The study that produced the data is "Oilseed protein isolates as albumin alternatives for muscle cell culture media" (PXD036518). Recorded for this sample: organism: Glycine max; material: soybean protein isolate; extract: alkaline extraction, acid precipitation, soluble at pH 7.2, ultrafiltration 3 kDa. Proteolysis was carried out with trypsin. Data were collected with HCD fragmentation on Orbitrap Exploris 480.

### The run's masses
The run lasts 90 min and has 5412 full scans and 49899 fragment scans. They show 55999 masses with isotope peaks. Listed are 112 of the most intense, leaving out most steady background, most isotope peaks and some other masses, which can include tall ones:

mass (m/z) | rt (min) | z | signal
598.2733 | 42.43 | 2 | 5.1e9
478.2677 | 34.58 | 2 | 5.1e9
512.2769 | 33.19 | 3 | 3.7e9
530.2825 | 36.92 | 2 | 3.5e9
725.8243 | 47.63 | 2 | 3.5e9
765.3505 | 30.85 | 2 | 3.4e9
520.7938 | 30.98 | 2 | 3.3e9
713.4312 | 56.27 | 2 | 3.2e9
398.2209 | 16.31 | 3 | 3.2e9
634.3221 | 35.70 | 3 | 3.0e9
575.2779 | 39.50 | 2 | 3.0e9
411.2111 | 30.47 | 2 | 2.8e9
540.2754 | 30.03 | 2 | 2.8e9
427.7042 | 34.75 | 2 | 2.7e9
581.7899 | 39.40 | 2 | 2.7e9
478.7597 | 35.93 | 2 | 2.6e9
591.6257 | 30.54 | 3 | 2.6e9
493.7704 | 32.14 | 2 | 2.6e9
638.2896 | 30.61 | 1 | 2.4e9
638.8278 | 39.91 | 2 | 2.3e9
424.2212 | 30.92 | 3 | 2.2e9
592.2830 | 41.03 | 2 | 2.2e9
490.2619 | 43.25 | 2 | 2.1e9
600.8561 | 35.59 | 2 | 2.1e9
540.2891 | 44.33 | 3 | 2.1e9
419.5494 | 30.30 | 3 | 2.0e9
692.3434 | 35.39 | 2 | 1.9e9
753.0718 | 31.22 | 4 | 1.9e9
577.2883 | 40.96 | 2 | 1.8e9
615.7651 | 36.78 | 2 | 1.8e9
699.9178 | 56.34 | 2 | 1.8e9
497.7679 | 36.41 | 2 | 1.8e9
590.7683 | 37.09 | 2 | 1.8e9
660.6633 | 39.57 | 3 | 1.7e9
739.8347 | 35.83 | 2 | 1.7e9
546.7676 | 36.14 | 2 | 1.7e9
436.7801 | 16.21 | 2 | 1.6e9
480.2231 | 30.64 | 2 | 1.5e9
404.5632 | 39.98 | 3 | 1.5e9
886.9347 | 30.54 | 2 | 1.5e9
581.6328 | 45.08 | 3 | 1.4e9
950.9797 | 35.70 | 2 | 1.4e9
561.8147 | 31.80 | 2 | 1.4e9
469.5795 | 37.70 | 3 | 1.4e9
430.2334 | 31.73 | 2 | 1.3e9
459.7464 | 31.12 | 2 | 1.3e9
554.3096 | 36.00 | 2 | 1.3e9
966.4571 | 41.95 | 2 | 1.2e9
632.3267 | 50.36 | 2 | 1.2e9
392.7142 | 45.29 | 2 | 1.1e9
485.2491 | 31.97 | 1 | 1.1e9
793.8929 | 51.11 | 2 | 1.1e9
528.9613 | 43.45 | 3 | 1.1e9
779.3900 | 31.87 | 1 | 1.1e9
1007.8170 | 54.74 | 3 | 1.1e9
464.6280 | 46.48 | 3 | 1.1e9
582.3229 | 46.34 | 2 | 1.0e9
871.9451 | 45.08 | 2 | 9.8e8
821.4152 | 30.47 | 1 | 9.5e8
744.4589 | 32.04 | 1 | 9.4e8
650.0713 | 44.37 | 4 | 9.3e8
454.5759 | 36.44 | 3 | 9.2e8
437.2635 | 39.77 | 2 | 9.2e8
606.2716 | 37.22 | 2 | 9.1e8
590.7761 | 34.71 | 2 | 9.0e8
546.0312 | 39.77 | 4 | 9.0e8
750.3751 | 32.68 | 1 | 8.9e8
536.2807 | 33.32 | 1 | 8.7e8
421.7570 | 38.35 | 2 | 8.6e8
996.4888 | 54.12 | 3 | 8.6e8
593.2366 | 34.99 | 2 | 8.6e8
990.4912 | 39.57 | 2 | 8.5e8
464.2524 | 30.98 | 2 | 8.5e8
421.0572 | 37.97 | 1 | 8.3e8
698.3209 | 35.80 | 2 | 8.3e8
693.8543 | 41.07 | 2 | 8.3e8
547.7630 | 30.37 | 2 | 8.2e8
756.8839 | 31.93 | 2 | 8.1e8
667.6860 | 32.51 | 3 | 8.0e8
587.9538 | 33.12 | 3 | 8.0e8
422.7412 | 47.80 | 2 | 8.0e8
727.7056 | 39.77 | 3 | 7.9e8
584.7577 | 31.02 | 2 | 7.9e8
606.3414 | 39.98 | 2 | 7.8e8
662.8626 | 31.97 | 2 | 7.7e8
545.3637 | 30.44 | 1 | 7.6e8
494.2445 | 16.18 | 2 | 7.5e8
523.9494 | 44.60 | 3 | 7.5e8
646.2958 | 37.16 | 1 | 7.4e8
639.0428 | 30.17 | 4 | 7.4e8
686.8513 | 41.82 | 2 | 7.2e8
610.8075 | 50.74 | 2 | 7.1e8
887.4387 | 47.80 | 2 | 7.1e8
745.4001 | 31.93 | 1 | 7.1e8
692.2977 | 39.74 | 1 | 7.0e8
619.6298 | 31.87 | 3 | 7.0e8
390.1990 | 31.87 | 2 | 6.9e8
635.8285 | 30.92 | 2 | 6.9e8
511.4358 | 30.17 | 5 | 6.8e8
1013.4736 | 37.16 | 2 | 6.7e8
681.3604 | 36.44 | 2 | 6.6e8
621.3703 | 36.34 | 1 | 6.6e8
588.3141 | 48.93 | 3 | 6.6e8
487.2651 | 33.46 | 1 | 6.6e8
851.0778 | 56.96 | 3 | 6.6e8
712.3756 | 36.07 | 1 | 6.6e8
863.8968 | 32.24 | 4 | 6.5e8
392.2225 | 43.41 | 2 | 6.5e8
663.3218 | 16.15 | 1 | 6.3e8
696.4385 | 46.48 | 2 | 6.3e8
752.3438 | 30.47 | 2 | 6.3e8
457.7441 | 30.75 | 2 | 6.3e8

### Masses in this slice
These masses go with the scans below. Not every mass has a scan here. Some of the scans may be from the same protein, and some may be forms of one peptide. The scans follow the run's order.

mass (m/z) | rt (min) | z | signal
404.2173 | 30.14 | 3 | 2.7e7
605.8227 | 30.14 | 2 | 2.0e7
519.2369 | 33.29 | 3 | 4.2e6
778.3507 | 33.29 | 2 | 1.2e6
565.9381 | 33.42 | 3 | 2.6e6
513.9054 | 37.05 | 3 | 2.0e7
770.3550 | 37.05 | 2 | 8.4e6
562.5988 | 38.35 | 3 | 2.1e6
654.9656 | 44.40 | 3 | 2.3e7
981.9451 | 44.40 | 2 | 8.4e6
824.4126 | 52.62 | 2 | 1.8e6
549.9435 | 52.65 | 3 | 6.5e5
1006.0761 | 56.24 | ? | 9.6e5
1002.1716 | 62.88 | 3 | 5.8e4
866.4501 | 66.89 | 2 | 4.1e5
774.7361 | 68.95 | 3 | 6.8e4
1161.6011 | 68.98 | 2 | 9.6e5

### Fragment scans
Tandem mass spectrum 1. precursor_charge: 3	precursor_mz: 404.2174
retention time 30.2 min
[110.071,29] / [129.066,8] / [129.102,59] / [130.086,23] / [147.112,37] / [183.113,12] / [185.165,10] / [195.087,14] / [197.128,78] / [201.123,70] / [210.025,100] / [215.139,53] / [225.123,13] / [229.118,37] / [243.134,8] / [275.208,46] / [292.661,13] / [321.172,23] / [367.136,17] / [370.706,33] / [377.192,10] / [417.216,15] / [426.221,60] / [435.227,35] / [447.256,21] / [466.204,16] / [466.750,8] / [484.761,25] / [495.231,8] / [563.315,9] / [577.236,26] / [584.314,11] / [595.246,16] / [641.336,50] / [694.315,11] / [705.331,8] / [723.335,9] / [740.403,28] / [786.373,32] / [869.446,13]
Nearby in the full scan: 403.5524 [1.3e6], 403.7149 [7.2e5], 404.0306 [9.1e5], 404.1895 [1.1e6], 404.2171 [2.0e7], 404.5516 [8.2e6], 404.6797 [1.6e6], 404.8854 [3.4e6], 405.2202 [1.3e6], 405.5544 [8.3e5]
Shortlist:
1) ELVEVGHGDKK (confident)
From: Seed linoleate 9S-lipoxygenase-3 (LOX1.3, P09186)
Peak identities: 110.071 imm(H); 129.102 y1-H2O; 130.086 y1-NH3; 147.112 y1; 195.087 internal GH; 201.123 internal VE-CO; 215.139 a2; 225.123 b2-H2O; 229.118 internal VE; 243.134 b2; 275.208 y2; 292.661 y5²⁺; 321.172 y6²⁺; 367.136 internal GHGD; 370.706 y7²⁺; 426.221 y8-H2O²⁺; 435.227 y8²⁺; 447.256 y4; 484.761 y9²⁺; 584.314 y5; 641.336 y6; 740.403 y7; 869.446 y8

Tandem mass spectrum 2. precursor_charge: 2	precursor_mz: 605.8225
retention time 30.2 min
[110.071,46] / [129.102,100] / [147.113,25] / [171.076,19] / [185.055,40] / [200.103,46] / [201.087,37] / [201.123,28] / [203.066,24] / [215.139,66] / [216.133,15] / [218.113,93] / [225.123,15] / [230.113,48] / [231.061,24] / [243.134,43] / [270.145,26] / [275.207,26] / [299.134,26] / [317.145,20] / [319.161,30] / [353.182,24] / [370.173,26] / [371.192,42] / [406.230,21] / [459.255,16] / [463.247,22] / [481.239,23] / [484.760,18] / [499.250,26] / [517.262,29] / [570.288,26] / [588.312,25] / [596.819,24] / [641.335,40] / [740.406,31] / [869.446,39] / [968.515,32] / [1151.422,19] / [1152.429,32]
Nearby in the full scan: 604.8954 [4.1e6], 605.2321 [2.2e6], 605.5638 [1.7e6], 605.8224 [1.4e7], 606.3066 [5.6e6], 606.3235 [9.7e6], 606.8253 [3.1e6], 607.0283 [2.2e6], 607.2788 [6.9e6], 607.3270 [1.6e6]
The same neutral mass as scan 1, in a different charge state and at about the same time. The peaks in common include that scan's b2, y1, y2, y6, y7, y8 and y9²⁺.
Shortlist:
1) ELVEVGHGDKK (confident)
From: Seed linoleate 9S-lipoxygenase-3 (LOX1.3, P09186)
Peak identities: 110.071 imm(H); 129.102 y1-H2O; 147.113 y1; 215.139 a2; 225.123 b2-H2O; 243.134 b2; 275.207 y2; 484.760 y9²⁺; 596.819 parent-H2O²⁺; 641.335 y6; 740.406 y7; 869.446 y8; 968.515 y9

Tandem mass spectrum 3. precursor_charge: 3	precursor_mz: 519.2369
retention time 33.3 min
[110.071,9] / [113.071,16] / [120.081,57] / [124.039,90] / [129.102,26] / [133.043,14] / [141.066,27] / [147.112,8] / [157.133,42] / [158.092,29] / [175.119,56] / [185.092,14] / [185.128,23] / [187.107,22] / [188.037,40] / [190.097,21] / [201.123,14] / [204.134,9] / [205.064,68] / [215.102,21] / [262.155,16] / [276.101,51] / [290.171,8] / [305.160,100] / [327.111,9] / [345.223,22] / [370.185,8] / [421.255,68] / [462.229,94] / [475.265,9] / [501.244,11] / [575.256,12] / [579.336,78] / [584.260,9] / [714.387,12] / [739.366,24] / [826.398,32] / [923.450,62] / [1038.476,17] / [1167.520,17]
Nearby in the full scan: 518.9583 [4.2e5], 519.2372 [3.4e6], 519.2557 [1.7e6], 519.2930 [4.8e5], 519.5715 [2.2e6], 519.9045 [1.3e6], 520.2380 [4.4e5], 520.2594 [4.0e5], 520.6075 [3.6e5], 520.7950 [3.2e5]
Shortlist:
1) GM[+15.9949]AIEDPSC[+57.0215]PHGIR (confident)
From: Seed linoleate 9S-lipoxygenase-3 (LOX1.3, P09186)
Peak identities: 110.071 imm(H); 133.043 imm(C(cam)); 141.066 b2-CH4SO; 157.133 internal AI-CO; 158.092 y1-NH3; 175.119 y1; 185.092 internal PS; 185.128 internal AI; 205.064 b2; 276.101 b3; 290.171 y5²⁺; 345.223 y3; 370.185 y6²⁺; 462.229 y8²⁺; 575.256 y10-H2O²⁺; 579.336 y5; 584.260 y10²⁺; 739.366 y6; 826.398 y7; 923.450 y8; 1038.476 y9; 1167.520 y10

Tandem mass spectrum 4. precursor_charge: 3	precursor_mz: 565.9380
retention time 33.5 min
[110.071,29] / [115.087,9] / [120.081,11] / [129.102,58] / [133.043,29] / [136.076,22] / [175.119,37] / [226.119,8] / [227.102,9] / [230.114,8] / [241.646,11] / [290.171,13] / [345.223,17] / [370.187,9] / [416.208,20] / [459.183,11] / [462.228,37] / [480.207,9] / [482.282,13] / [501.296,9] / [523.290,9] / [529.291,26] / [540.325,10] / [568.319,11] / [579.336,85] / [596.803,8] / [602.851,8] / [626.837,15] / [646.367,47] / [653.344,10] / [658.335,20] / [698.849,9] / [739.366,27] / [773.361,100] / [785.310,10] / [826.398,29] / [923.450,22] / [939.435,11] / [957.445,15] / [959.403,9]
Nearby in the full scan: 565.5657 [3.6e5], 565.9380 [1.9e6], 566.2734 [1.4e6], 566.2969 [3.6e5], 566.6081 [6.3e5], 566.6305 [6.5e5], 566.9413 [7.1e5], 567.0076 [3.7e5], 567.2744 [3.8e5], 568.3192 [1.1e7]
Relative to scan 3, this peptide measures about 140.10 Da heavier. Recurring here: scan 3's y3, y5, y5²⁺, y6, y6²⁺, y7, y8 and y8²⁺. Moved by the same mass: that scan's b3 to 416.208 (b4 here).
Shortlist:
1) RGMAIEDPSC[+57.0215]PHGIR (confident)
From: Seed linoleate 9S-lipoxygenase-3 (LOX1.3, P09186)
Peak identities: 110.071 imm(H); 133.043 imm(C(cam)); 175.119 y1; 241.646 y4²⁺; 290.171 y5²⁺; 345.223 y3; 370.187 y6²⁺; 416.208 b4; 462.228 y8²⁺; 482.282 y4; 501.296 a5; 529.291 b5; 579.336 y5; 658.335 b6; 739.366 y6; 773.361 b7; 826.398 y7; 923.450 y8; 939.435 b9-H2O; 957.445 b9

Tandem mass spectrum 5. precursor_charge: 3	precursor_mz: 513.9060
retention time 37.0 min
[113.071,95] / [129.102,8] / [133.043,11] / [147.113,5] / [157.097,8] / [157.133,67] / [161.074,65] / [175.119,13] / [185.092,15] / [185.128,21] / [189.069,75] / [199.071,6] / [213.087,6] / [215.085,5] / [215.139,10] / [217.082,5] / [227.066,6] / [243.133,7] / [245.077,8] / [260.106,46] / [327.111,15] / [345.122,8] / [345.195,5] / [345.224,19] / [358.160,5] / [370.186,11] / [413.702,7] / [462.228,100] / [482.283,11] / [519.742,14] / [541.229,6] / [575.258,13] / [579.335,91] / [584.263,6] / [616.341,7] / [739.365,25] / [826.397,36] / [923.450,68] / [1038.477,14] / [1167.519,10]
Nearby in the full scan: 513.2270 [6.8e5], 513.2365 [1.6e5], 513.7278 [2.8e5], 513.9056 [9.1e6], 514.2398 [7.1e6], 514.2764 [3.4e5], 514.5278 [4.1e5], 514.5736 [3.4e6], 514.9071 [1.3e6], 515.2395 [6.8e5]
Relative to scan 3, this peptide measures about 15.99 Da lighter. Recurring here: scan 3's y6, y6²⁺, y7, y8, y8²⁺, y9, y10 and y10²⁺. Moved by the same mass: that scan's b2 to 189.069, b3 to 260.106.
Shortlist:
1) GMAIEDPSC[+57.0215]PHGIR (confident)
From: Seed linoleate 9S-lipoxygenase-3 (LOX1.3, P09186)
Peak identities: 133.043 imm(C(cam)); 157.097 internal PS-CO; 157.133 internal AI-CO; 161.074 a2; 175.119 y1; 185.092 internal PS; 185.128 internal AI; 189.069 b2; 213.087 internal DP; 215.139 internal IE-CO; 217.082 internal ED-CO; 227.066 internal ED-H2O; 243.133 internal IE; 245.077 internal ED; 260.106 b3; 327.111 internal PSC[+57.0215]-H2O; 345.122 internal PSC[+57.0215]; 345.224 y3; 358.160 internal IED; 370.186 y6²⁺; 413.702 y7²⁺; 462.228 y8²⁺; 482.283 y4; 519.742 y9²⁺; 575.258 y10-H2O²⁺; 579.335 y5; 584.263 y10²⁺; 739.365 y6; 826.397 y7; 923.450 y8; 1038.477 y9; 1167.519 y10

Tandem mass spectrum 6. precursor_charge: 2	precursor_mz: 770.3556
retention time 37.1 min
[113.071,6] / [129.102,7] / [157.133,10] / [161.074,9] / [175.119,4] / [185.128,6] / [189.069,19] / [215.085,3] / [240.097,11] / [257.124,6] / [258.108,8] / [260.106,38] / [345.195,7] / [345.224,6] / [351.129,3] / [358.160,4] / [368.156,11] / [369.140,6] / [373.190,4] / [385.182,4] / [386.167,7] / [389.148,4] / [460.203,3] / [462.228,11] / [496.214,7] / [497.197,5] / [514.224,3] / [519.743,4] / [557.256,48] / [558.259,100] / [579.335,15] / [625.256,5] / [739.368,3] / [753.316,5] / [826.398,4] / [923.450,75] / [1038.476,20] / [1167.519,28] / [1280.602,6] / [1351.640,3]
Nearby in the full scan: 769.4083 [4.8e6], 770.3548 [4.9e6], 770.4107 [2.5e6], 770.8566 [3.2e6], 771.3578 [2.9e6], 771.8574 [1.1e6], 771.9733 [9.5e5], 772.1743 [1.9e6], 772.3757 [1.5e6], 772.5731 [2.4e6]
The same neutral mass as scan 5, at another charge and at about the same time. The peaks in common include that scan's y5, y6, y7, y8, y8²⁺, y9, y9²⁺ and y10.
Shortlist:
1) GMAIEDPSC[+57.0215]PHGIR (confident)
From: Seed linoleate 9S-lipoxygenase-3 (LOX1.3, P09186)
Peak identities: 157.133 internal AI-CO; 161.074 a2; 175.119 y1; 185.128 internal AI; 189.069 b2; 260.106 b3; 345.195 a4; 345.224 y3; 358.160 internal IED; 373.190 b4; 462.228 y8²⁺; 519.743 y9²⁺; 579.335 y5; 739.368 y6; 826.398 y7; 923.450 y8; 1038.476 y9; 1167.519 y10; 1280.602 y11; 1351.640 y12

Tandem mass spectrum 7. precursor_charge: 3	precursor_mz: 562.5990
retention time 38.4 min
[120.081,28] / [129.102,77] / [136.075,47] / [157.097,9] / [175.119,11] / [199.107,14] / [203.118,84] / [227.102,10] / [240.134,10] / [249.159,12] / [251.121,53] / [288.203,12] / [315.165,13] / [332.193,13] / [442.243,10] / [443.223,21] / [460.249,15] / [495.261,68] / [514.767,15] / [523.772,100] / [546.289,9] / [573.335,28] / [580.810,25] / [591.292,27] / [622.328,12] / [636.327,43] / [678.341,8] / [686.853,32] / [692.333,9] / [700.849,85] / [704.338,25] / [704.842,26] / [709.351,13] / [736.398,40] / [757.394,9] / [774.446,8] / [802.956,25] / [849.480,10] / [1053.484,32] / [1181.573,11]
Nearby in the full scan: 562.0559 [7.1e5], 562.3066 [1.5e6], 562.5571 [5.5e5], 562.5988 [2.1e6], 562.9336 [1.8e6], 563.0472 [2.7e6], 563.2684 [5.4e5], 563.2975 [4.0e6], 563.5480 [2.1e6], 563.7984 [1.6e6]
Shortlist:
1) FMPEKGSAEYEELR (confident)
From: Seed linoleate 9S-lipoxygenase-3 (LOX1.3, P09186)
Peak identities: 120.081 imm(F); 136.075 imm(Y); 175.119 y1; 251.121 a2; 288.203 y2; 315.165 internal EKG; 546.289 y4; 591.292 y10²⁺; 704.338 y12²⁺; 704.842 y12²⁺ M+1; 709.351 y5; 1053.484 y9; 1181.573 y10

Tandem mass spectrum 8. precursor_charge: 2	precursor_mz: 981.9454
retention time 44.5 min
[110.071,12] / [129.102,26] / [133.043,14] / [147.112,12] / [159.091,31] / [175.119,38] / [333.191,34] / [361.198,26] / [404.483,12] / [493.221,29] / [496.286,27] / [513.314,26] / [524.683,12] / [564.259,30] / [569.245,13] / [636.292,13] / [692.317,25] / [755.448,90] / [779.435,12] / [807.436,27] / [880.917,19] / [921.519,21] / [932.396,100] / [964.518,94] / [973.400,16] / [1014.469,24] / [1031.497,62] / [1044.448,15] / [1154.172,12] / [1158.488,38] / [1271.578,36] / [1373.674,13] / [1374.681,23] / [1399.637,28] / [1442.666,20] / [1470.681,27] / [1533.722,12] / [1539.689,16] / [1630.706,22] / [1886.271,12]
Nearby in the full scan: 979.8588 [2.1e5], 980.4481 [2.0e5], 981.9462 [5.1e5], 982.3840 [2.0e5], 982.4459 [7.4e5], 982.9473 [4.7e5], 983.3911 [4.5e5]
Shortlist:
1) SDDTLREDPELQAC[+57.0215]WK (confident)
From: Seed linoleate 9S-lipoxygenase-3 (LOX1.3, P09186)
Peak identities: 129.102 y1-H2O; 133.043 imm(C(cam)); 147.112 y1; 159.091 imm(W); 333.191 y2; 493.221 y3; 564.259 y4; 636.292 b11²⁺; 692.317 y5; 880.917 y14²⁺; 932.396 b8; 1014.469 y8-NH3; 1031.497 y8; 1158.488 b10; 1271.578 b11; 1399.637 b12; 1442.666 a13; 1470.681 b13; 1630.706 b14

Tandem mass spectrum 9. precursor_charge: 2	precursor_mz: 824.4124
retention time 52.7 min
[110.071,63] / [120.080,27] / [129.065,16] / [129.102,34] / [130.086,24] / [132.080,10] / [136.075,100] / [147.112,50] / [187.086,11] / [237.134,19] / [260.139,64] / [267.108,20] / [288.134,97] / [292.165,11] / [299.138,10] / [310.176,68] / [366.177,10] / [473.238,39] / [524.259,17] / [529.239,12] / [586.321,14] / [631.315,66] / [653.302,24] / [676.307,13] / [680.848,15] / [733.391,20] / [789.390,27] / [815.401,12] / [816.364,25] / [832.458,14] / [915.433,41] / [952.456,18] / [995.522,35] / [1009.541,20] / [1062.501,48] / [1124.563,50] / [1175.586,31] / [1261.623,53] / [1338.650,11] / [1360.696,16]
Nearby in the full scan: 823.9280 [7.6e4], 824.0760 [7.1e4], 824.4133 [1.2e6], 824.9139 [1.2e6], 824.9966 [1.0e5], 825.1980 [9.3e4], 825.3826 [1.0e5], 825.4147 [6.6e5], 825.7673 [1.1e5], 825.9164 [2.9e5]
Shortlist:
1) TWVHEYVFLYYK (confident)
From: Seed linoleate 9S-lipoxygenase-3 (LOX1.3, P09186)
Peak identities: 110.071 imm(H); 120.080 imm(F); 129.102 y1-H2O; 130.086 y1-NH3; 136.075 imm(Y); 147.112 y1; 237.134 internal VH; 260.139 a2; 267.108 internal HE; 288.134 b2; 292.165 y2-H2O; 310.176 y2; 366.177 internal VHE; 473.238 y3; 524.259 b4; 529.239 internal VHEY; 586.321 y4; 631.315 y9²⁺; 653.302 b5; 680.848 y10²⁺; 733.391 y5; 815.401 parent-H2O²⁺; 816.364 b6; 832.458 y6; 915.433 b7; 995.522 y7; 1062.501 b8; 1124.563 y8; 1175.586 b9; 1261.623 y9; 1338.650 b10; 1360.696 y10

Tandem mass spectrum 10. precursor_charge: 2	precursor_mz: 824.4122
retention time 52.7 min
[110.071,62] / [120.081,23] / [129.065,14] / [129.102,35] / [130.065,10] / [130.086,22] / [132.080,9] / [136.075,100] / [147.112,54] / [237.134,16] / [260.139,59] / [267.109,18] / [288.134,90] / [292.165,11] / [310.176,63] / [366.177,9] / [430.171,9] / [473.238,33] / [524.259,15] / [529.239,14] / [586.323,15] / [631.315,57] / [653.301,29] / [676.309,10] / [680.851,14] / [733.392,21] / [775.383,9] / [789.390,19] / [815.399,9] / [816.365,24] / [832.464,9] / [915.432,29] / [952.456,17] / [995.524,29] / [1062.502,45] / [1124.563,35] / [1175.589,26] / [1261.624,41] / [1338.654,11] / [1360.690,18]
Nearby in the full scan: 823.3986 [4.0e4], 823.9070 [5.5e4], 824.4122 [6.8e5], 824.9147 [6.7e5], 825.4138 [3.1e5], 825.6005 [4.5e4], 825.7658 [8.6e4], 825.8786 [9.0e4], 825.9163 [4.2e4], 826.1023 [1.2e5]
Same precursor as scan 9 and at about the same time. The peaks in common include that scan's y5, y6, y7, y8, y9, y9²⁺, y10 and y10²⁺.
Shortlist:
1) TWVHEYVFLYYK (confident)
From: Seed linoleate 9S-lipoxygenase-3 (LOX1.3, P09186)
Peak identities: 110.071 imm(H); 120.081 imm(F); 129.102 y1-H2O; 130.086 y1-NH3; 136.075 imm(Y); 147.112 y1; 237.134 internal VH; 260.139 a2; 267.109 internal HE; 288.134 b2; 292.165 y2-H2O; 310.176 y2; 366.177 internal VHE; 430.171 internal HEY; 473.238 y3; 524.259 b4; 529.239 internal VHEY; 586.323 y4; 631.315 y9²⁺; 653.301 b5; 680.851 y10²⁺; 733.392 y5; 816.365 b6; 832.464 y6; 915.432 b7; 995.524 y7; 1062.502 b8; 1124.563 y8; 1175.589 b9; 1261.624 y9; 1338.654 b10; 1360.690 y10

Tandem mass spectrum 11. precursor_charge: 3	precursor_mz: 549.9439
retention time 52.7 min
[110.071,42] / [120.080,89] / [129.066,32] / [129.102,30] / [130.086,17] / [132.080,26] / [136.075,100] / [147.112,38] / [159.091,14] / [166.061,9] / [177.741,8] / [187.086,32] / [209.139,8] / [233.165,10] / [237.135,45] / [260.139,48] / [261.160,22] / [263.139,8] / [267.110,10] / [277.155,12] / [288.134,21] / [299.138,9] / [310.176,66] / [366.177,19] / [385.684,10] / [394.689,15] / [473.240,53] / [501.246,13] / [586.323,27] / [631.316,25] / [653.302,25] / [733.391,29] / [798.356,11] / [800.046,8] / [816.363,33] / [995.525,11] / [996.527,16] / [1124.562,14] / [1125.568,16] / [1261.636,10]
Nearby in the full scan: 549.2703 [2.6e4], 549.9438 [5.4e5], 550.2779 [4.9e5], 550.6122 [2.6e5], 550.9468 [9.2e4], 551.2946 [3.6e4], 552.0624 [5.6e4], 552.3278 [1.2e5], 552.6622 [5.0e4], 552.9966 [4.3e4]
The same neutral mass as scan 10, in a different charge state and at about the same time. Shared peaks include scan 10's y2, y3, y4, y5, y7, y8, y9 and y9²⁺.
Shortlist:
1) TWVHEYVFLYYK (confident)
From: Seed linoleate 9S-lipoxygenase-3 (LOX1.3, P09186)
Peak identities: 110.071 imm(H); 120.080 imm(F); 129.102 y1-H2O; 130.086 y1-NH3; 136.075 imm(Y); 147.112 y1; 159.091 imm(W); 209.139 internal VH-CO; 233.165 internal FL-CO; 237.135 internal VH; 260.139 a2; 261.160 internal FL; 263.139 internal YV; 267.110 internal HE; 277.155 internal LY; 288.134 b2; 310.176 y2; 366.177 internal VHE; 473.240 y3; 586.323 y4; 631.316 y9²⁺; 653.302 b5; 733.391 y5; 798.356 b6-H2O; 816.363 b6; 995.525 y7; 1124.562 y8; 1125.568 y8 M+1; 1261.636 y9

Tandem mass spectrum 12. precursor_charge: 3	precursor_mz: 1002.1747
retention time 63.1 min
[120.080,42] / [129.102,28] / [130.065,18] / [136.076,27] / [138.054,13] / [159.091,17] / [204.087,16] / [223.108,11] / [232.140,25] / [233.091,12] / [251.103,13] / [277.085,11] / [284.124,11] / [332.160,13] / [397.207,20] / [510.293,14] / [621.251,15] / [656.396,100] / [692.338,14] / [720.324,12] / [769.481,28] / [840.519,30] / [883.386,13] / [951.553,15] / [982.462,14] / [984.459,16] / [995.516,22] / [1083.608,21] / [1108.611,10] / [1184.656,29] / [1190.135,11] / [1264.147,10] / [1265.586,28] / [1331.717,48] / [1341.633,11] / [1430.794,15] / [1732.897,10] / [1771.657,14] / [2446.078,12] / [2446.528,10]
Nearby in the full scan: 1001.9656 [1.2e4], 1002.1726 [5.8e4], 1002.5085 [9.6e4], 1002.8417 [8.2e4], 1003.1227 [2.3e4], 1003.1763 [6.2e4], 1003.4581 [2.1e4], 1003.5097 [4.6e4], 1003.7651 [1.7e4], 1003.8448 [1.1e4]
Shortlist:
1) YSVEM[+15.9949]SAVVYKDWVFTDQALPADLIK (probable)
From: Seed linoleate 9S-lipoxygenase-3 (LOX1.3, P09186)
Peak identities: 120.080 imm(F); 129.102 y1-H2O; 136.076 imm(Y); 159.091 imm(W); 223.108 a2; 233.091 b2-H2O; 251.103 b2; 277.085 internal EM[+15.9949]; 284.124 internal PAD; 332.160 b3-H2O; 397.207 internal LPAD; 510.293 internal PADLI; 656.396 y6; 720.324 b7-CH4SO; 769.481 y7; 840.519 y8; 883.386 b8; 951.553 y9-NH3; 982.462 b9; 1083.608 y10; 1184.656 y11; 1190.135 y21²⁺; 1331.717 y12; 1430.794 y13

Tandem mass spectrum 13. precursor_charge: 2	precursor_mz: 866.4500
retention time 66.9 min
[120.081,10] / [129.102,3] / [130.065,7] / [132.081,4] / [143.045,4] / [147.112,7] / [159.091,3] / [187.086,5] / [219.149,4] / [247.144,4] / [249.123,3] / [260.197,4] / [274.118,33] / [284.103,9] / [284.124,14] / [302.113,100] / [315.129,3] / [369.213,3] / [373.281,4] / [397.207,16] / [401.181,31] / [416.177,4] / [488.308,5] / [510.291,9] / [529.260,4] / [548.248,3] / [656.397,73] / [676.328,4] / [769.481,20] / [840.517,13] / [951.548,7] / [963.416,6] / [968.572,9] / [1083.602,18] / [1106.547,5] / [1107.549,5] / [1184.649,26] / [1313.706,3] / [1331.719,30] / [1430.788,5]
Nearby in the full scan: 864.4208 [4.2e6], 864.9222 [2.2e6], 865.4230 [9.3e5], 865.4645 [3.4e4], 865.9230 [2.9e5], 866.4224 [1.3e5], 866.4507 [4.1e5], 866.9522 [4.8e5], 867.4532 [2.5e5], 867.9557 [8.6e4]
Relative to scan 12, the neutral mass is about 1272.62 Da lighter. The peaks in common include that scan's y6, y7, y8, y10, y11, y12 and y13.
Shortlist:
1) DWVFTDQALPADLIK (confident)
From: Seed linoleate 9S-lipoxygenase-3 (LOX1.3, P09186)
Peak identities: 120.081 imm(F); 129.102 y1-H2O; 147.112 y1; 159.091 imm(W); 219.149 internal VF-CO; 247.144 internal VF; 249.123 internal FT; 260.197 y2; 274.118 a2; 284.103 b2-H2O; 284.124 internal PAD; 302.113 b2; 315.129 internal DQA; 373.281 y3; 397.207 internal LPAD; 401.181 b3; 416.177 internal TDQA; 488.308 y4; 510.291 internal PADLI; 548.248 b4; 656.397 y6; 769.481 y7; 840.517 y8; 951.548 y9-NH3; 963.416 b8; 968.572 y9; 1083.602 y10; 1184.649 y11; 1313.706 y12-H2O; 1331.719 y12; 1430.788 y13

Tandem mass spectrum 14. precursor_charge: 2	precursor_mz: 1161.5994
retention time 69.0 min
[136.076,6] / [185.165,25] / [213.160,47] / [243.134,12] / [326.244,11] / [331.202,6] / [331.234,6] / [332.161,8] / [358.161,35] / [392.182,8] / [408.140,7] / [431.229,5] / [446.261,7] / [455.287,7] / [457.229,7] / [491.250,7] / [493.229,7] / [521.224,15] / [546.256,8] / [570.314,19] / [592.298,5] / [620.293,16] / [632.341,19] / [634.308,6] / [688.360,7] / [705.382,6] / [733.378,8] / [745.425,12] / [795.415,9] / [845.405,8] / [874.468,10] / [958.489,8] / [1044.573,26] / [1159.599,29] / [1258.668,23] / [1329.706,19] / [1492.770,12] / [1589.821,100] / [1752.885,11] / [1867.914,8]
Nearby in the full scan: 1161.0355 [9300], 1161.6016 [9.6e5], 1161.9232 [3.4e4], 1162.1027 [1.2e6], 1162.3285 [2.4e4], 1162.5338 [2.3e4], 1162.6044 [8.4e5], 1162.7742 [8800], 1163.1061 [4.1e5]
Shortlist:
1) LVIEDYPYAVDGLEIWDAIK (confident)
From: Seed linoleate 9S-lipoxygenase-3 (LOX1.3, P09186) (or a close relative)
Peak identities: 136.076 imm(Y); 185.165 a2; 213.160 b2; 243.134 internal IE; 326.244 b3; 331.234 y3; 332.161 internal PYA; 358.161 internal IED; 408.140 internal EDY; 431.229 internal PYAV; 446.261 y4; 455.287 b4; 457.229 internal VIED; 521.224 internal IEDY; 546.256 internal PYAVD; 570.314 b5; 632.341 y5; 705.382 a6; 733.378 b6; 745.425 y6; 795.415 y14²⁺; 874.468 y7; 1044.573 y9; 1159.599 y10; 1258.668 y11; 1329.706 y12; 1492.770 y13; 1589.821 y14; 1752.885 y15; 1867.914 y16

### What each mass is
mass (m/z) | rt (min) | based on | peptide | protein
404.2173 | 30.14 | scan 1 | ELVEVGHGDKK | LOX1.3
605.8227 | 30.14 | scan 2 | ELVEVGHGDKK | LOX1.3
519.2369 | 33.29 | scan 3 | GM[+15.9949]AIEDPSC[+57.0215]PHGIR | LOX1.3
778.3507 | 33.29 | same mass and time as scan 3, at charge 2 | GM[+15.9949]AIEDPSC[+57.0215]PHGIR | LOX1.3
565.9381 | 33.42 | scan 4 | RGMAIEDPSC[+57.0215]PHGIR | LOX1.3
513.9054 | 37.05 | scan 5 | GMAIEDPSC[+57.0215]PHGIR | LOX1.3
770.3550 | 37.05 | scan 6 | GMAIEDPSC[+57.0215]PHGIR | LOX1.3
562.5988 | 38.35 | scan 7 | FMPEKGSAEYEELR | LOX1.3
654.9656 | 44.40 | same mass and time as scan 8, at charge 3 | SDDTLREDPELQAC[+57.0215]WK | LOX1.3
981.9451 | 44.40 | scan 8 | SDDTLREDPELQAC[+57.0215]WK | LOX1.3
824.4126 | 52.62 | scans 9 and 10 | TWVHEYVFLYYK | LOX1.3
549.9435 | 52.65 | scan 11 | TWVHEYVFLYYK | LOX1.3
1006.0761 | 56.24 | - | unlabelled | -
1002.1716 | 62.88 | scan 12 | YSVEM[+15.9949]SAVVYKDWVFTDQALPADLIK | LOX1.3
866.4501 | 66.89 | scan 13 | DWVFTDQALPADLIK | LOX1.3
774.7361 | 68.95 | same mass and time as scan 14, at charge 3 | LVIEDYPYAVDGLEIWDAIK | LOX1.3 (or a close relative)
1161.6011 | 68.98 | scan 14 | LVIEDYPYAVDGLEIWDAIK | LOX1.3 (or a close relative)

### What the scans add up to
- Scans 1, 2, 3, 4, 5, 6, 7, 8, 9, 10, 11, 12, 13 and 14: 9 peptides of Seed linoleate 9S-lipoxygenase-3 (LOX1.3, P09186). These scans cover residues 581-680 and 733-746 of its 857 residues. 1 of the peptides could also come from a close relative.